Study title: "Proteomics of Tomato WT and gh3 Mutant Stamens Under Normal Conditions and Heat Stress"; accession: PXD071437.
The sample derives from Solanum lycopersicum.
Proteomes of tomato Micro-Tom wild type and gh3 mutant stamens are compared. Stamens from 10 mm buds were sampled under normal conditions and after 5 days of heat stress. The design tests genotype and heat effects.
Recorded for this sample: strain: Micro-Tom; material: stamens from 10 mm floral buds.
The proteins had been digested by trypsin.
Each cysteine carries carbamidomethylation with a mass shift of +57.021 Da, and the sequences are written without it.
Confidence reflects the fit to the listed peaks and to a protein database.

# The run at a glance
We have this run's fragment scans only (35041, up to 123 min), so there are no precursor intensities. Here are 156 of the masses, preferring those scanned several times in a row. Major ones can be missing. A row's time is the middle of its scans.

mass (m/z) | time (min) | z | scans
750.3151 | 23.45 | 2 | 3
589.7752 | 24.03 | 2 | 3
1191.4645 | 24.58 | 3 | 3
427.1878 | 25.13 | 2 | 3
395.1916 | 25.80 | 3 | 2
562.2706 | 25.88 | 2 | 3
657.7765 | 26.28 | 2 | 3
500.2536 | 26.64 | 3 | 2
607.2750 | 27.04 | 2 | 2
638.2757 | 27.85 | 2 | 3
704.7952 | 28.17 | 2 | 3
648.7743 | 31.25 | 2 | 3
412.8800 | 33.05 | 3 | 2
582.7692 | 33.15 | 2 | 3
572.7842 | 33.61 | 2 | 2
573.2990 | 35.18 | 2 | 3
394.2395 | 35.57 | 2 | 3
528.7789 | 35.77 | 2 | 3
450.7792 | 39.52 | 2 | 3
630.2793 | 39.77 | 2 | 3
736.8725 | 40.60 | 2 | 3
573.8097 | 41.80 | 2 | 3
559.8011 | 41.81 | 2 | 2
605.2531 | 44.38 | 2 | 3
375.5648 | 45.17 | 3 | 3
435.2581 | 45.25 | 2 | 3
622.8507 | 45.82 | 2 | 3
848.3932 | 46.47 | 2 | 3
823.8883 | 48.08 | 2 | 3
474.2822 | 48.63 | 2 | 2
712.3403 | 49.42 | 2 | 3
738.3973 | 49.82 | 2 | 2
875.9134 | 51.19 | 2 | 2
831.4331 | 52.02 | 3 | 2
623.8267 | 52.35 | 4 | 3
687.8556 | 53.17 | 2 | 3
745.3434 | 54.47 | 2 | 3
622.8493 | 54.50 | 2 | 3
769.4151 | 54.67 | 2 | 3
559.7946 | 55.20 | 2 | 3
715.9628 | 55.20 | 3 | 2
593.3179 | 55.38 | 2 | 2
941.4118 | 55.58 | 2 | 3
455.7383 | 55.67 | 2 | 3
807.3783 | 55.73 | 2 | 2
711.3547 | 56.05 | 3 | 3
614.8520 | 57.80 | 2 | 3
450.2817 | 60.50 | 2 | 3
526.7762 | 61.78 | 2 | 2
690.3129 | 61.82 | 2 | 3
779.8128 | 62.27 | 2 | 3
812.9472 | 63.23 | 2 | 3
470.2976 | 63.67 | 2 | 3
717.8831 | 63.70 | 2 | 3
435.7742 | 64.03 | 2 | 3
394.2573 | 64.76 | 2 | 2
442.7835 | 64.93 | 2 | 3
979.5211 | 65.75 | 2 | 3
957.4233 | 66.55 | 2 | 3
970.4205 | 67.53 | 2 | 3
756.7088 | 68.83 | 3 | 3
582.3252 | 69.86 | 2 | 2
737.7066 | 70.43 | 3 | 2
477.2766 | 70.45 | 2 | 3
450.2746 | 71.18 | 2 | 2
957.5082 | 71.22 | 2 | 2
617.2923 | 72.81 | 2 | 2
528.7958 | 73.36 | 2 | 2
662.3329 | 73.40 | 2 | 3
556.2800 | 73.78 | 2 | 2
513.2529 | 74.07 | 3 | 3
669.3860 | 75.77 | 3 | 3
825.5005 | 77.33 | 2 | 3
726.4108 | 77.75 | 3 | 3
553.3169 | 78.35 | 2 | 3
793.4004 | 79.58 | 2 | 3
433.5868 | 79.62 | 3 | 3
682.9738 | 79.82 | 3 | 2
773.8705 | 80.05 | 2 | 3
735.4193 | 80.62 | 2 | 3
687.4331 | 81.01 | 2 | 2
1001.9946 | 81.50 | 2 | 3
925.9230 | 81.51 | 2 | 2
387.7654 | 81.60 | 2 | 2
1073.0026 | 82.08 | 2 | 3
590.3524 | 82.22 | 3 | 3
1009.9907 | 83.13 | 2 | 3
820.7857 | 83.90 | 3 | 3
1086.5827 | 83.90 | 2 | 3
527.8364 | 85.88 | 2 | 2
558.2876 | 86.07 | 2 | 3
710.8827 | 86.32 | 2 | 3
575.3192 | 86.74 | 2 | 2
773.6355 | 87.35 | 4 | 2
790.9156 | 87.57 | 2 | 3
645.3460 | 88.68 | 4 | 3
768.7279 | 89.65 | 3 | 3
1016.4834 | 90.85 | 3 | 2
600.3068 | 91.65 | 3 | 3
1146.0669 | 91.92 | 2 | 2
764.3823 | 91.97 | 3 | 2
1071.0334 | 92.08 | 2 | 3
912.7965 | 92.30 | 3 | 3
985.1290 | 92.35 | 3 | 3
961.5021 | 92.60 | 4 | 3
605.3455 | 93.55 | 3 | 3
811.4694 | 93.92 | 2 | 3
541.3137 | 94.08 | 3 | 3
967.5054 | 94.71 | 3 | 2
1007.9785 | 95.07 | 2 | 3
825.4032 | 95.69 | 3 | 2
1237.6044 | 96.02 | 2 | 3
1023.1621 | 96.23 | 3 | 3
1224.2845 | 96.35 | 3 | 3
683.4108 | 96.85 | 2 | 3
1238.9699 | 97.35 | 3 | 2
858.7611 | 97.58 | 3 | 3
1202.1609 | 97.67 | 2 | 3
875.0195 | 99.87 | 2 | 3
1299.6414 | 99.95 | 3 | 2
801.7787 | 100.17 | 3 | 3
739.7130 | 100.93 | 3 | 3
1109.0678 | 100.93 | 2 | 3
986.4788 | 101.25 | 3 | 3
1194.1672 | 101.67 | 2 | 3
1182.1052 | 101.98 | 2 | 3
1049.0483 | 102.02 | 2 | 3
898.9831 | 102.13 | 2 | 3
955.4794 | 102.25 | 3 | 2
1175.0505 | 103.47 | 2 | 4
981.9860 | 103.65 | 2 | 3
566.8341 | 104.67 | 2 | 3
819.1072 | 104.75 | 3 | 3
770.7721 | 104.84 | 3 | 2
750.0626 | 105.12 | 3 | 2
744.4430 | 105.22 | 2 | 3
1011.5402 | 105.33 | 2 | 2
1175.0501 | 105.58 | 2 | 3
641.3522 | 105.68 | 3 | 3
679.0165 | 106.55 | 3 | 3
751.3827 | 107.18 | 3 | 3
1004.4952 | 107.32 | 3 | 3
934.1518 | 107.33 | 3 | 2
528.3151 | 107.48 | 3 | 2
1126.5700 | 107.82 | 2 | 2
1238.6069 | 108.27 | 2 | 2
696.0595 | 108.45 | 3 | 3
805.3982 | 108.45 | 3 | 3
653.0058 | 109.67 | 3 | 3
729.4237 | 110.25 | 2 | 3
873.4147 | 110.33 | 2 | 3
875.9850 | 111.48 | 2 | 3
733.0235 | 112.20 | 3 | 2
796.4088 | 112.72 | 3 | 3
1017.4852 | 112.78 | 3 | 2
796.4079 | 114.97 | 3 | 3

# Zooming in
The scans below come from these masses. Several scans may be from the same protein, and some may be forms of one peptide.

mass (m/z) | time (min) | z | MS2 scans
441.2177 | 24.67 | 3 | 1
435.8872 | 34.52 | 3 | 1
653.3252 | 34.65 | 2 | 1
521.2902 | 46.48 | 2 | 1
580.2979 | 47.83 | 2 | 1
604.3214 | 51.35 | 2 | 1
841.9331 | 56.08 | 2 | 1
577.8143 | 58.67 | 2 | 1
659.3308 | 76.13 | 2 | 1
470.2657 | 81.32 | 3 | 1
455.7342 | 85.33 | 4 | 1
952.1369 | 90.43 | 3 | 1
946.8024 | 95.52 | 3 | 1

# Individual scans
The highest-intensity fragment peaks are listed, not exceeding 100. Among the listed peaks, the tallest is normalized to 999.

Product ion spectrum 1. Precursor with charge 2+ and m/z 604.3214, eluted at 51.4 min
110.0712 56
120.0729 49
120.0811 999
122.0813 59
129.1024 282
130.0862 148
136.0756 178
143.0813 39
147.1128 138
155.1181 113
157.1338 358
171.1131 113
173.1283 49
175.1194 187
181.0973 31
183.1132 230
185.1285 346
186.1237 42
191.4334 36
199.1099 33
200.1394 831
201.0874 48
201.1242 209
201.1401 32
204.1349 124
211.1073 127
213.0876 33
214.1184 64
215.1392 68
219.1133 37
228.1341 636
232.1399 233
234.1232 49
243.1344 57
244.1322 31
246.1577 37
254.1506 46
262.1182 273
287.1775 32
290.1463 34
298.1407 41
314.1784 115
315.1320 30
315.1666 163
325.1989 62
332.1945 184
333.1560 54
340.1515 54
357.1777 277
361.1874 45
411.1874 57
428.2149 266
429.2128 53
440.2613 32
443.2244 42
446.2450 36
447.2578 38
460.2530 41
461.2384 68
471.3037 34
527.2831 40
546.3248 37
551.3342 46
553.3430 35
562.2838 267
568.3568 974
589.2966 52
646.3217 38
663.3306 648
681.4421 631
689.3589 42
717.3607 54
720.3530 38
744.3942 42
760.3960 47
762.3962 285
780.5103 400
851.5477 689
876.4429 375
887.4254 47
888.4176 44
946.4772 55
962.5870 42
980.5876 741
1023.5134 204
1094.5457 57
Peptide: LAFNVTTEQGK 99%
Fragment annotation:
m/z 120.0811: F immonium
m/z 129.1024: y1-18
m/z 130.0862: y1-17
m/z 147.1128: y1
m/z 157.1338: a2
m/z 185.1285: b2
m/z 186.1237: y2-18
m/z 204.1349: y2
m/z 315.1320: int(EQG)
m/z 315.1666: y3-17
m/z 332.1945: b3
m/z 333.1560: int(AFN)
m/z 361.1874: int(FNV)
m/z 429.2128: b4-17
m/z 443.2244: y4-18
m/z 446.2450: b4
m/z 461.2384: y4
m/z 562.2838: y5
m/z 663.3306: y6
m/z 744.3942: y7-18
m/z 762.3962: y7
m/z 876.4429: b8
m/z 1023.5134: y9
m/z 1094.5457: y10

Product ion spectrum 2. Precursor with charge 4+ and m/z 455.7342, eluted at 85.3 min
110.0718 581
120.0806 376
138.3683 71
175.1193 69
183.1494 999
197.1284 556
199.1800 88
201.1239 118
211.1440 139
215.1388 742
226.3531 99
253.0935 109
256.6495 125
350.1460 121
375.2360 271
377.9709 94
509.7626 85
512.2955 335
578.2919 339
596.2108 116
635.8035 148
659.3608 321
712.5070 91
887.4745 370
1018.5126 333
Peptide: ELPIPDHMDIFHLSR 99%
Fragment annotation:
m/z 110.0718: H immonium
m/z 120.0806: F immonium
m/z 175.1193: y1
m/z 183.1494: int(LP-28)
m/z 201.1239: int(LS)
m/z 211.1440: int(LP)
m/z 215.1388: a2
m/z 253.0935: int(DH)
m/z 256.6495: y4^2
m/z 350.1460: int(PDH)
m/z 375.2360: y3
m/z 509.7626: y8^2
m/z 512.2955: y4
m/z 578.2919: y9^2
m/z 596.2108: int(PDHMD)
m/z 635.8035: y10^2
m/z 659.3608: y5
m/z 887.4745: y7
m/z 1018.5126: y8

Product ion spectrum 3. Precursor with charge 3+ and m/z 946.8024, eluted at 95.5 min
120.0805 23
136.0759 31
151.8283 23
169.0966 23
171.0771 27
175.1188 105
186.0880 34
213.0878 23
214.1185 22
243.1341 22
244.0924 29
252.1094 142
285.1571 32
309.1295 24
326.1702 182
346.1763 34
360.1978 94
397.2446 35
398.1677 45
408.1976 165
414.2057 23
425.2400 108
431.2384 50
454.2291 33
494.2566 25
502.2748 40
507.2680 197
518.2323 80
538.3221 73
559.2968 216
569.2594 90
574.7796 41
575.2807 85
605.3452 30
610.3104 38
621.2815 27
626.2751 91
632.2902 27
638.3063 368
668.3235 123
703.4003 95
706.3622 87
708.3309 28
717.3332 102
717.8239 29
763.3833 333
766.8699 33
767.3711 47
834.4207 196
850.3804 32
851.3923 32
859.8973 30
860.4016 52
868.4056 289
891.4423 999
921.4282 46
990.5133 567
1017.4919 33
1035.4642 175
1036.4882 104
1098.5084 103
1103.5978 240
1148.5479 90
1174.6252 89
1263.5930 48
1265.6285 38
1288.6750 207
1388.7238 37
Peptide: NHGVVMPDANIDSTVNALVGAGFGAAGQR 99%
Fragment annotation:
m/z 120.0805: F immonium
m/z 175.1188: y1
m/z 186.0880: int(AN)
m/z 213.0878: int(PD)
m/z 214.1185: int(VN)
m/z 252.1094: b2
m/z 285.1571: int(VNA)
m/z 309.1295: b3
m/z 360.1978: y3
m/z 398.1677: int(PDAN)
m/z 408.1976: b4
m/z 414.2057: y4-17
m/z 431.2384: y4
m/z 502.2748: y5
m/z 507.2680: b5
m/z 518.2323: b10^2
m/z 559.2968: y6
m/z 574.7796: b11^2
m/z 610.3104: a6
m/z 621.2815: b6-17
m/z 626.2751: int(PDANID)
m/z 632.2902: b12^2
m/z 638.3063: b6
m/z 706.3622: y7
m/z 717.3332: b14-18^2
m/z 717.8239: b14-17^2
m/z 763.3833: y8
m/z 766.8699: b15-18^2
m/z 767.3711: b15-18^2 13C
m/z 834.4207: y9
m/z 850.3804: b8
m/z 859.8973: b17-17^2
m/z 860.4016: b17-17^2 13C
m/z 868.4056: b17^2
m/z 891.4423: y10
m/z 921.4282: b9
m/z 990.5133: y11
m/z 1035.4642: b10
m/z 1103.5978: y12
m/z 1148.5479: b11
m/z 1174.6252: y13
m/z 1263.5930: b12
m/z 1265.6285: y26^2
m/z 1288.6750: y14

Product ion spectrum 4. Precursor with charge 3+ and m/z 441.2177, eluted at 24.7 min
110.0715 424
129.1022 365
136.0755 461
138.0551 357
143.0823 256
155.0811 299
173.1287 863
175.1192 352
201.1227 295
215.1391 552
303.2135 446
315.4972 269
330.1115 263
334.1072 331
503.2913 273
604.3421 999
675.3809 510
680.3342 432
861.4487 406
Peptide: LEAM[Oxidation]DAATAEKR 99%
Fragment annotation:
m/z 143.0823: int(AA)
m/z 175.1192: y1
m/z 215.1391: a2
m/z 303.2135: y2
m/z 334.1072: int(AM[Oxidation]D)
m/z 503.2913: y4
m/z 604.3421: y5
m/z 675.3809: y6
m/z 861.4487: y8

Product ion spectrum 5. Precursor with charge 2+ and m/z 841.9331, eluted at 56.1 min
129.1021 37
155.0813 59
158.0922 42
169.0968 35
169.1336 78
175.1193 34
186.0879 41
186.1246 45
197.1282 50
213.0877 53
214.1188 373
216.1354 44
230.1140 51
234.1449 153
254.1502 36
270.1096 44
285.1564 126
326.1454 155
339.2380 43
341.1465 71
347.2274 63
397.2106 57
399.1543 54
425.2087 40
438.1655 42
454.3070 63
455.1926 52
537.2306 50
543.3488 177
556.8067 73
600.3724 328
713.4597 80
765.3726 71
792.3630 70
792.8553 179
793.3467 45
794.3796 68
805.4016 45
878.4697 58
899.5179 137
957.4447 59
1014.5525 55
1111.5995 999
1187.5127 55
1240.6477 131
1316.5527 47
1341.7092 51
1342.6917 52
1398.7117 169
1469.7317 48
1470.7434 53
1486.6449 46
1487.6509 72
Peptide: VNAGTEPDADLGPVISK 99%
Fragment annotation:
m/z 129.1021: y1-18
m/z 155.0813: int(GP)
m/z 158.0922: int(NA-28)
m/z 186.0879: int(NA)
m/z 186.1246: a2
m/z 213.0877: int(PD)
m/z 214.1188: b2
m/z 216.1354: y2-18
m/z 230.1140: int(AGT)
m/z 234.1449: y2
m/z 285.1564: b3
m/z 347.2274: y3
m/z 399.1543: int(PDAD)
m/z 425.2087: b5-18
m/z 543.3488: y5
m/z 600.3724: y6
m/z 713.4597: y7
m/z 899.5179: y9
m/z 1014.5525: y10
m/z 1111.5995: y11
m/z 1240.6477: y12
m/z 1341.7092: y13
m/z 1398.7117: y14
m/z 1469.7317: y15
m/z 1470.7434: y15 13C
Probable co-eluting peptide: VPGLEDDYGQEAAYR (2+, m/z 841.89): y1 175.1193, b2 197.1282, b3 254.1502, y7 794.3796, y8 957.4447, y13 1486.6449

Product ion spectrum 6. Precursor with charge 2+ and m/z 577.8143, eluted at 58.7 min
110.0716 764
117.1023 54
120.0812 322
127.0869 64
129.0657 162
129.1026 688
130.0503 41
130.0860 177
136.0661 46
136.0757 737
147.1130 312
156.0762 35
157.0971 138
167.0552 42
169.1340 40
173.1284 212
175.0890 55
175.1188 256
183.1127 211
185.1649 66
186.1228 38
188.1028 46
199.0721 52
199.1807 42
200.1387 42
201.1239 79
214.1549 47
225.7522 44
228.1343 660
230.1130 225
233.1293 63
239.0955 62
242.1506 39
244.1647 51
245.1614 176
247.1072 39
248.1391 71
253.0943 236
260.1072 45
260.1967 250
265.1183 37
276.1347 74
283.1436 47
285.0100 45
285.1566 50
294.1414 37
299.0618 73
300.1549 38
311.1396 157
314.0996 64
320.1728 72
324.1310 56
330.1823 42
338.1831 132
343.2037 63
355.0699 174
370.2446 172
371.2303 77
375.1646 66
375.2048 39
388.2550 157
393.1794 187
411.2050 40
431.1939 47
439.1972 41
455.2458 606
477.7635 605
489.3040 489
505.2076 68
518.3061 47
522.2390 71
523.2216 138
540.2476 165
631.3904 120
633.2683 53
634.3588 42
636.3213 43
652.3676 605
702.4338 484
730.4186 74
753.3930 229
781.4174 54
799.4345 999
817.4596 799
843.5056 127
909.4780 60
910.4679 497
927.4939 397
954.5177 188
Peptide: AGVQFYTQIK 99%
Fragment annotation:
m/z 120.0812: F immonium
m/z 129.0657: b2
m/z 129.1026: y1-18
m/z 130.0860: y1-17
m/z 136.0757: Y immonium
m/z 147.1130: y1
m/z 157.0971: int(GV)
m/z 200.1387: a3
m/z 214.1549: int(QI-28)
m/z 228.1343: b3
m/z 230.1130: int(TQ)
m/z 242.1506: int(QI)
m/z 247.1072: int(YT-18)
m/z 248.1391: int(QF-28)
m/z 260.1967: y2
m/z 265.1183: int(YT)
m/z 276.1347: int(QF)
m/z 283.1436: int(FY-28)
m/z 285.1566: int(GVQ)
m/z 311.1396: int(FY)
m/z 338.1831: b4-18
m/z 370.2446: y3-18
m/z 371.2303: y3-17
m/z 375.1646: int(YTQ-18)
m/z 375.2048: int(VQF)
m/z 388.2550: y3
m/z 393.1794: int(YTQ)
m/z 439.1972: int(QFY)
m/z 455.2458: y7-18^2
m/z 489.3040: y4
m/z 540.2476: int(QFYT)
m/z 634.3588: y5-18
m/z 652.3676: y5
m/z 781.4174: y6-18
m/z 799.4345: y6
m/z 909.4780: y7-18
m/z 910.4679: y7-17
m/z 927.4939: y7

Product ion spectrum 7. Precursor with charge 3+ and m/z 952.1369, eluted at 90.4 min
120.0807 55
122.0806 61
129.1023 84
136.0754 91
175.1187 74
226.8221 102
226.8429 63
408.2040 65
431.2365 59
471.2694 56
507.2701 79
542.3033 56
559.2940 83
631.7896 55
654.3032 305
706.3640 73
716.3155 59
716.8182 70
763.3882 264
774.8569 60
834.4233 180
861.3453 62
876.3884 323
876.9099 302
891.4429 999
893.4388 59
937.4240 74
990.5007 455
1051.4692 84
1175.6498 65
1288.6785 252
Compared with scan 3, the neutral mass is about 16.00 Da heavier. Recurring here: scan 3's y4, y6, y7, y8, y9, y10, y11 and y14. Moved by the same mass: scan 3's b6 to 654.3032, b9 to 937.4240, b10 to 1051.4692.
Peptide: NHGVVM[Oxidation]PDANIDSTVNALVGAGFGAAGQR 99%
Fragment annotation:
m/z 120.0807: F immonium
m/z 175.1187: y1
m/z 408.2040: b4
m/z 431.2365: y4
m/z 507.2701: b5
m/z 559.2940: y6
m/z 631.7896: b12-17^2
m/z 654.3032: b6
m/z 706.3640: y7
m/z 763.3882: y8
m/z 774.8569: b15-18^2
m/z 834.4233: y9
m/z 891.4429: y10
m/z 937.4240: b9
m/z 990.5007: y11
m/z 1051.4692: b10
m/z 1288.6785: y14

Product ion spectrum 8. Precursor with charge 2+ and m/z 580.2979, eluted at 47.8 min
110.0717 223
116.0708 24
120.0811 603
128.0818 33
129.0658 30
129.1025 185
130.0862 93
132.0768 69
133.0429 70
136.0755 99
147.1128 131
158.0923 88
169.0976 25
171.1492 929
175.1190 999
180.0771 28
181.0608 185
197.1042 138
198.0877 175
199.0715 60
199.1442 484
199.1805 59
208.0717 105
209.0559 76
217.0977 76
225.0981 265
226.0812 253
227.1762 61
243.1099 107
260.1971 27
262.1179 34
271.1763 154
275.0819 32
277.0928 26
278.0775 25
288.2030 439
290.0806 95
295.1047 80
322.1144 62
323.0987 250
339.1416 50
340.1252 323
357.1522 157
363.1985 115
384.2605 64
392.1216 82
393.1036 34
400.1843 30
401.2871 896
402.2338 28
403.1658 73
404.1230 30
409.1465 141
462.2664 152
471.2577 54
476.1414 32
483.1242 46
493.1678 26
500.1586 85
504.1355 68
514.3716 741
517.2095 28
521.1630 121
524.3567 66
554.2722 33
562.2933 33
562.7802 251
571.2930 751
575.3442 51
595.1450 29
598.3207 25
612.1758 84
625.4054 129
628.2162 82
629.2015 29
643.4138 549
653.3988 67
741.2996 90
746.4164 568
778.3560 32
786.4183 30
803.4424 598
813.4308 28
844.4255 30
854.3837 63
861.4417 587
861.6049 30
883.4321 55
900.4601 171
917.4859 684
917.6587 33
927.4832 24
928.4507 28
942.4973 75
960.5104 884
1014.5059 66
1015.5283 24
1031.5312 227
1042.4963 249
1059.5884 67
Peptide: QNNCEILIR 99%
Fragment annotation:
m/z 133.0429: C(cam) immonium
m/z 158.0923: y1-17
m/z 175.1190: y1
m/z 199.1805: int(IL-28)
m/z 225.0981: b2-18
m/z 226.0812: b2-17
m/z 227.1762: int(IL)
m/z 243.1099: b2
m/z 271.1763: y2-17
m/z 275.0819: int(NC)
m/z 288.2030: y2
m/z 290.0806: int(CE)
m/z 339.1416: b3-18
m/z 340.1252: b3-17
m/z 357.1522: b3
m/z 384.2605: y3-17
m/z 401.2871: y3
m/z 403.1658: int(CEI)
m/z 404.1230: int(NCE)
m/z 500.1586: b4-17
m/z 514.3716: y4
m/z 517.2095: int(NCEI)
m/z 571.2930: prec-18^2
m/z 625.4054: y5-18
m/z 628.2162: b5-18
m/z 629.2015: b5-17
m/z 643.4138: y5
m/z 741.2996: b6-18
m/z 786.4183: y6-17
m/z 803.4424: y6
m/z 854.3837: b7-18
m/z 900.4601: y7-17
m/z 917.4859: y7
m/z 1014.5059: y8-17
m/z 1031.5312: y8

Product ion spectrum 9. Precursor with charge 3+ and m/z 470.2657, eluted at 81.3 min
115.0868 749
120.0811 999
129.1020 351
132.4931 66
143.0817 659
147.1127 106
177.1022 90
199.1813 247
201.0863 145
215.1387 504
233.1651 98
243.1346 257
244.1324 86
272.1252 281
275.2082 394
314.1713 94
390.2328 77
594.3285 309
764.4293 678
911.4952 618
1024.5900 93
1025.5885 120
Peptide: AAEILFGLGFDKK 99%
Fragment annotation:
m/z 115.0868: a2
m/z 120.0811: F immonium
m/z 129.1020: y1-18
m/z 143.0817: b2
m/z 147.1127: y1
m/z 201.0863: int(AE)
m/z 215.1387: int(EI-28)
m/z 243.1346: int(EI)
m/z 244.1324: a3
m/z 272.1252: b3
m/z 275.2082: y2
m/z 314.1713: int(AEI)
m/z 390.2328: y3
m/z 594.3285: y5
m/z 764.4293: y7
m/z 911.4952: y8
m/z 1024.5900: y9
m/z 1025.5885: y9 13C

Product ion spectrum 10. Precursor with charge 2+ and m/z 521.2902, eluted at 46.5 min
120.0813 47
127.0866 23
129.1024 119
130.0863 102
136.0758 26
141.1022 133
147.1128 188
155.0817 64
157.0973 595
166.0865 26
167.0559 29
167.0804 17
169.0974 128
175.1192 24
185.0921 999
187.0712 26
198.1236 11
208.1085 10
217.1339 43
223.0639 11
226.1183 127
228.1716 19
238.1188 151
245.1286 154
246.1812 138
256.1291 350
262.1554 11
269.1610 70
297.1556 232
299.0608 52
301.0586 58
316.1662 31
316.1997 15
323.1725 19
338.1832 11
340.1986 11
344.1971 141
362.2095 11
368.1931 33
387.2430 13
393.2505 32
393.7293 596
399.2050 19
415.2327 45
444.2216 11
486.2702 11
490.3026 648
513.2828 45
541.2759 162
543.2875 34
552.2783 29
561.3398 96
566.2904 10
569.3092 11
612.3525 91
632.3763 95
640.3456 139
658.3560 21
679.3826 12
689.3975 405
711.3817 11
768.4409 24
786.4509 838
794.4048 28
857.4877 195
Peptide: SPAPGAAPFVK 99%
Fragment annotation:
m/z 120.0813: F immonium
m/z 127.0866: int(PG-28)
m/z 129.1024: y1-18
m/z 130.0863: y1-17
m/z 141.1022: int(PA-28)
m/z 147.1128: y1
m/z 155.0817: int(PG)
m/z 157.0973: a2
m/z 167.0804: b2-18
m/z 169.0974: int(PA)
m/z 185.0921: b2
m/z 217.1339: int(PF-28)
m/z 226.1183: int(APG)
m/z 228.1716: y2-18
m/z 238.1188: b3-18
m/z 245.1286: int(PF)
m/z 246.1812: y2
m/z 256.1291: b3
m/z 297.1556: int(APGA)
m/z 316.1662: int(APF)
m/z 323.1725: int(PAPG)
m/z 344.1971: int(PFV)
m/z 393.2505: y3
m/z 393.7293: y8^2
m/z 415.2327: int(APFV)
m/z 490.3026: y4
m/z 541.2759: int(PGAAPF)
m/z 552.2783: b7
m/z 561.3398: y5
m/z 632.3763: y6
m/z 689.3975: y7
m/z 786.4509: y8
m/z 857.4877: y9

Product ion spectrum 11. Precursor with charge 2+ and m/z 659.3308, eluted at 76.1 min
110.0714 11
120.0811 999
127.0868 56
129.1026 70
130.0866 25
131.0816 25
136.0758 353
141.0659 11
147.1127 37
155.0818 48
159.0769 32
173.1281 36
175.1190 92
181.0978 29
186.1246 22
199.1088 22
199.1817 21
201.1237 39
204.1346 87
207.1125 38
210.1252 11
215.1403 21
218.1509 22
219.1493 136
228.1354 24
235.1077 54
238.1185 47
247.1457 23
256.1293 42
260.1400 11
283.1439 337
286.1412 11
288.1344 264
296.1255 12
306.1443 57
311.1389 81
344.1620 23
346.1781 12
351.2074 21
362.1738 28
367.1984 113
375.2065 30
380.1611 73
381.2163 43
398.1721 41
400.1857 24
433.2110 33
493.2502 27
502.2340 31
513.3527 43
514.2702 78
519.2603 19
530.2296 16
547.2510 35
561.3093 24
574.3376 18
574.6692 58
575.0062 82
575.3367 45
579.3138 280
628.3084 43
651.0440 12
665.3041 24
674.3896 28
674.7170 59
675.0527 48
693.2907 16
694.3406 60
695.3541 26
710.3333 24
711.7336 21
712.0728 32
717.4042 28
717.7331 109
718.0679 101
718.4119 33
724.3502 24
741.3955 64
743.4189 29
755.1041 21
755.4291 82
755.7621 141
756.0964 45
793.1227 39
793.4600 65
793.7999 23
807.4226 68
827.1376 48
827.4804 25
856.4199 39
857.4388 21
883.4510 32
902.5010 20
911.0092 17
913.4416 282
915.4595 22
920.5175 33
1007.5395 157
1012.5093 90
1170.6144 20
Peptide: ASFVGDLNFYGK 90%
Fragment annotation:
m/z 120.0811: F immonium
m/z 129.1026: y1-18
m/z 130.0866: y1-17
m/z 131.0816: a2
m/z 136.0758: Y immonium
m/z 141.0659: b2-18
m/z 147.1127: y1
m/z 159.0769: b2
m/z 186.1246: y2-18
m/z 204.1346: y2
m/z 207.1125: int(SF-28)
m/z 219.1493: int(FV-28)
m/z 228.1354: int(LN)
m/z 235.1077: int(SF)
m/z 247.1457: int(FV)
m/z 283.1439: int(FY-28)
m/z 286.1412: int(GDL)
m/z 288.1344: b3-18
m/z 306.1443: b3
m/z 311.1389: int(FY)
m/z 367.1984: y3
m/z 400.1857: int(GDLN)
m/z 514.2702: y4
m/z 628.3084: y5
m/z 741.3955: y6
m/z 856.4199: y7
m/z 913.4416: y8
m/z 1012.5093: y9

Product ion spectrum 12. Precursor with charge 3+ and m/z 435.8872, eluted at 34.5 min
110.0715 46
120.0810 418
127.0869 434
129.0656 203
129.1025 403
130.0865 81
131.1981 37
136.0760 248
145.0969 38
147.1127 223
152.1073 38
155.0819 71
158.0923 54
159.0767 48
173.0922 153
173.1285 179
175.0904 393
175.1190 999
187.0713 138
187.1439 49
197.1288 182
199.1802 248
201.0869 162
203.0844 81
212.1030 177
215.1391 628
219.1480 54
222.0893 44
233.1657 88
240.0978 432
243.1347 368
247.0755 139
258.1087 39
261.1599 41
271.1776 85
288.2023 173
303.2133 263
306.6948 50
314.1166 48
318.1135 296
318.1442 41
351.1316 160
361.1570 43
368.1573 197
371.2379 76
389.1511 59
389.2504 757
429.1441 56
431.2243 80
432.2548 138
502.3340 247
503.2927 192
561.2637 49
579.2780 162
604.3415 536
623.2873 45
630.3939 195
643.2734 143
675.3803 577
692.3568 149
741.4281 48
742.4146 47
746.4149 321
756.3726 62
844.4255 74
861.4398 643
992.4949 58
Compared with scan 4, the neutral mass is about 15.99 Da lighter. The peaks in common include that scan's y1, y2, y4, y5, y6 and y8.
Peptide: LEAMDAATAEKR 99%
Fragment annotation:
m/z 158.0923: y1-17
m/z 175.1190: y1
m/z 215.1391: a2
m/z 243.1347: b2
m/z 258.1087: int(DAA)
m/z 303.2133: y2
m/z 318.1135: int(AMD)
m/z 389.1511: int(AMDA)
m/z 431.2243: y8^2
m/z 432.2548: y3
m/z 503.2927: y4
m/z 604.3415: y5
m/z 675.3803: y6
m/z 746.4149: y7
m/z 861.4398: y8

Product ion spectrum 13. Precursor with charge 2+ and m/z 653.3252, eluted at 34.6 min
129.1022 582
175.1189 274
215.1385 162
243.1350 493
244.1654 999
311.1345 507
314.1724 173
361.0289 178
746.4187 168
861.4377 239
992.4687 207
Same neutral mass as scan 12, at another charge and at about the same time. Shared peaks include scan 12's b2, y1, y7 and y8.
Peptide: LEAMDAATAEKR 90%
Fragment annotation:
m/z 175.1189: y1
m/z 215.1385: a2
m/z 243.1350: b2
m/z 314.1724: b3
m/z 746.4187: y7
m/z 861.4377: y8

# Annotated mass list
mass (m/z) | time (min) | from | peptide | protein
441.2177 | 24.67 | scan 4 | LEAM[Oxidation]DAATAEKR | ABCF6
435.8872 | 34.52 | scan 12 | LEAMDAATAEKR | ABCF6
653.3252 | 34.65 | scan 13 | LEAMDAATAEKR | ABCF6
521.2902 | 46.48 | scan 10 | SPAPGAAPFVK | Biotin carboxyl carrier protein of acetyl-CoA carboxylase (A0A3Q7H0L5)
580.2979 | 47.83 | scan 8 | QNNCEILIR | Biotin carboxyl carrier protein of acetyl-CoA carboxylase (A0A3Q7H0L5)
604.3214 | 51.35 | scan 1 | LAFNVTTEQGK | methylmalonate-semialdehyde dehydrogenase (CoA acylating) (A0A3Q7FBR1)
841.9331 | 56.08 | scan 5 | VNAGTEPDADLGPVISK | methylmalonate-semialdehyde dehydrogenase (CoA acylating) (A0A3Q7FBR1)
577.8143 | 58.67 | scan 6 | AGVQFYTQIK | methylmalonate-semialdehyde dehydrogenase (CoA acylating) (A0A3Q7FBR1)
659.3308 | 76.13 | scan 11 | ASFVGDLNFYGK | methylmalonate-semialdehyde dehydrogenase (CoA acylating) (A0A3Q7FBR1)
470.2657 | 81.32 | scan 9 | AAEILFGLGFDKK | ABCF6
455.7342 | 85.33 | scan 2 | ELPIPDHMDIFHLSR | ABCF6
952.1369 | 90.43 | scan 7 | NHGVVM[Oxidation]PDANIDSTVNALVGAGFGAAGQR | methylmalonate-semialdehyde dehydrogenase (CoA acylating) (A0A3Q7FBR1)
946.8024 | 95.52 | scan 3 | NHGVVMPDANIDSTVNALVGAGFGAAGQR | methylmalonate-semialdehyde dehydrogenase (CoA acylating) (A0A3Q7FBR1)

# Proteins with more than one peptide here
- Scans 1, 3, 5, 6, 7 and 11: 5 peptides of methylmalonate-semialdehyde dehydrogenase (CoA acylating) (A0A3Q7FBR1). These scans cover residues 122-132, 330-358, 387-403 and 531-552 of its 576 residues.
- Scans 2, 4, 9, 12 and 13: 3 peptides of ABC transporter domain-containing protein (ABCF6, A0A3Q7IZJ7). These scans cover residues 124-138 and 186-210 of its 601 residues.
- Scans 8 and 10: 2 peptides of Biotin carboxyl carrier protein of acetyl-CoA carboxylase (LOC101259549, A0A3Q7H0L5). These scans cover residues 122-130 and 198-208 of its 261 residues.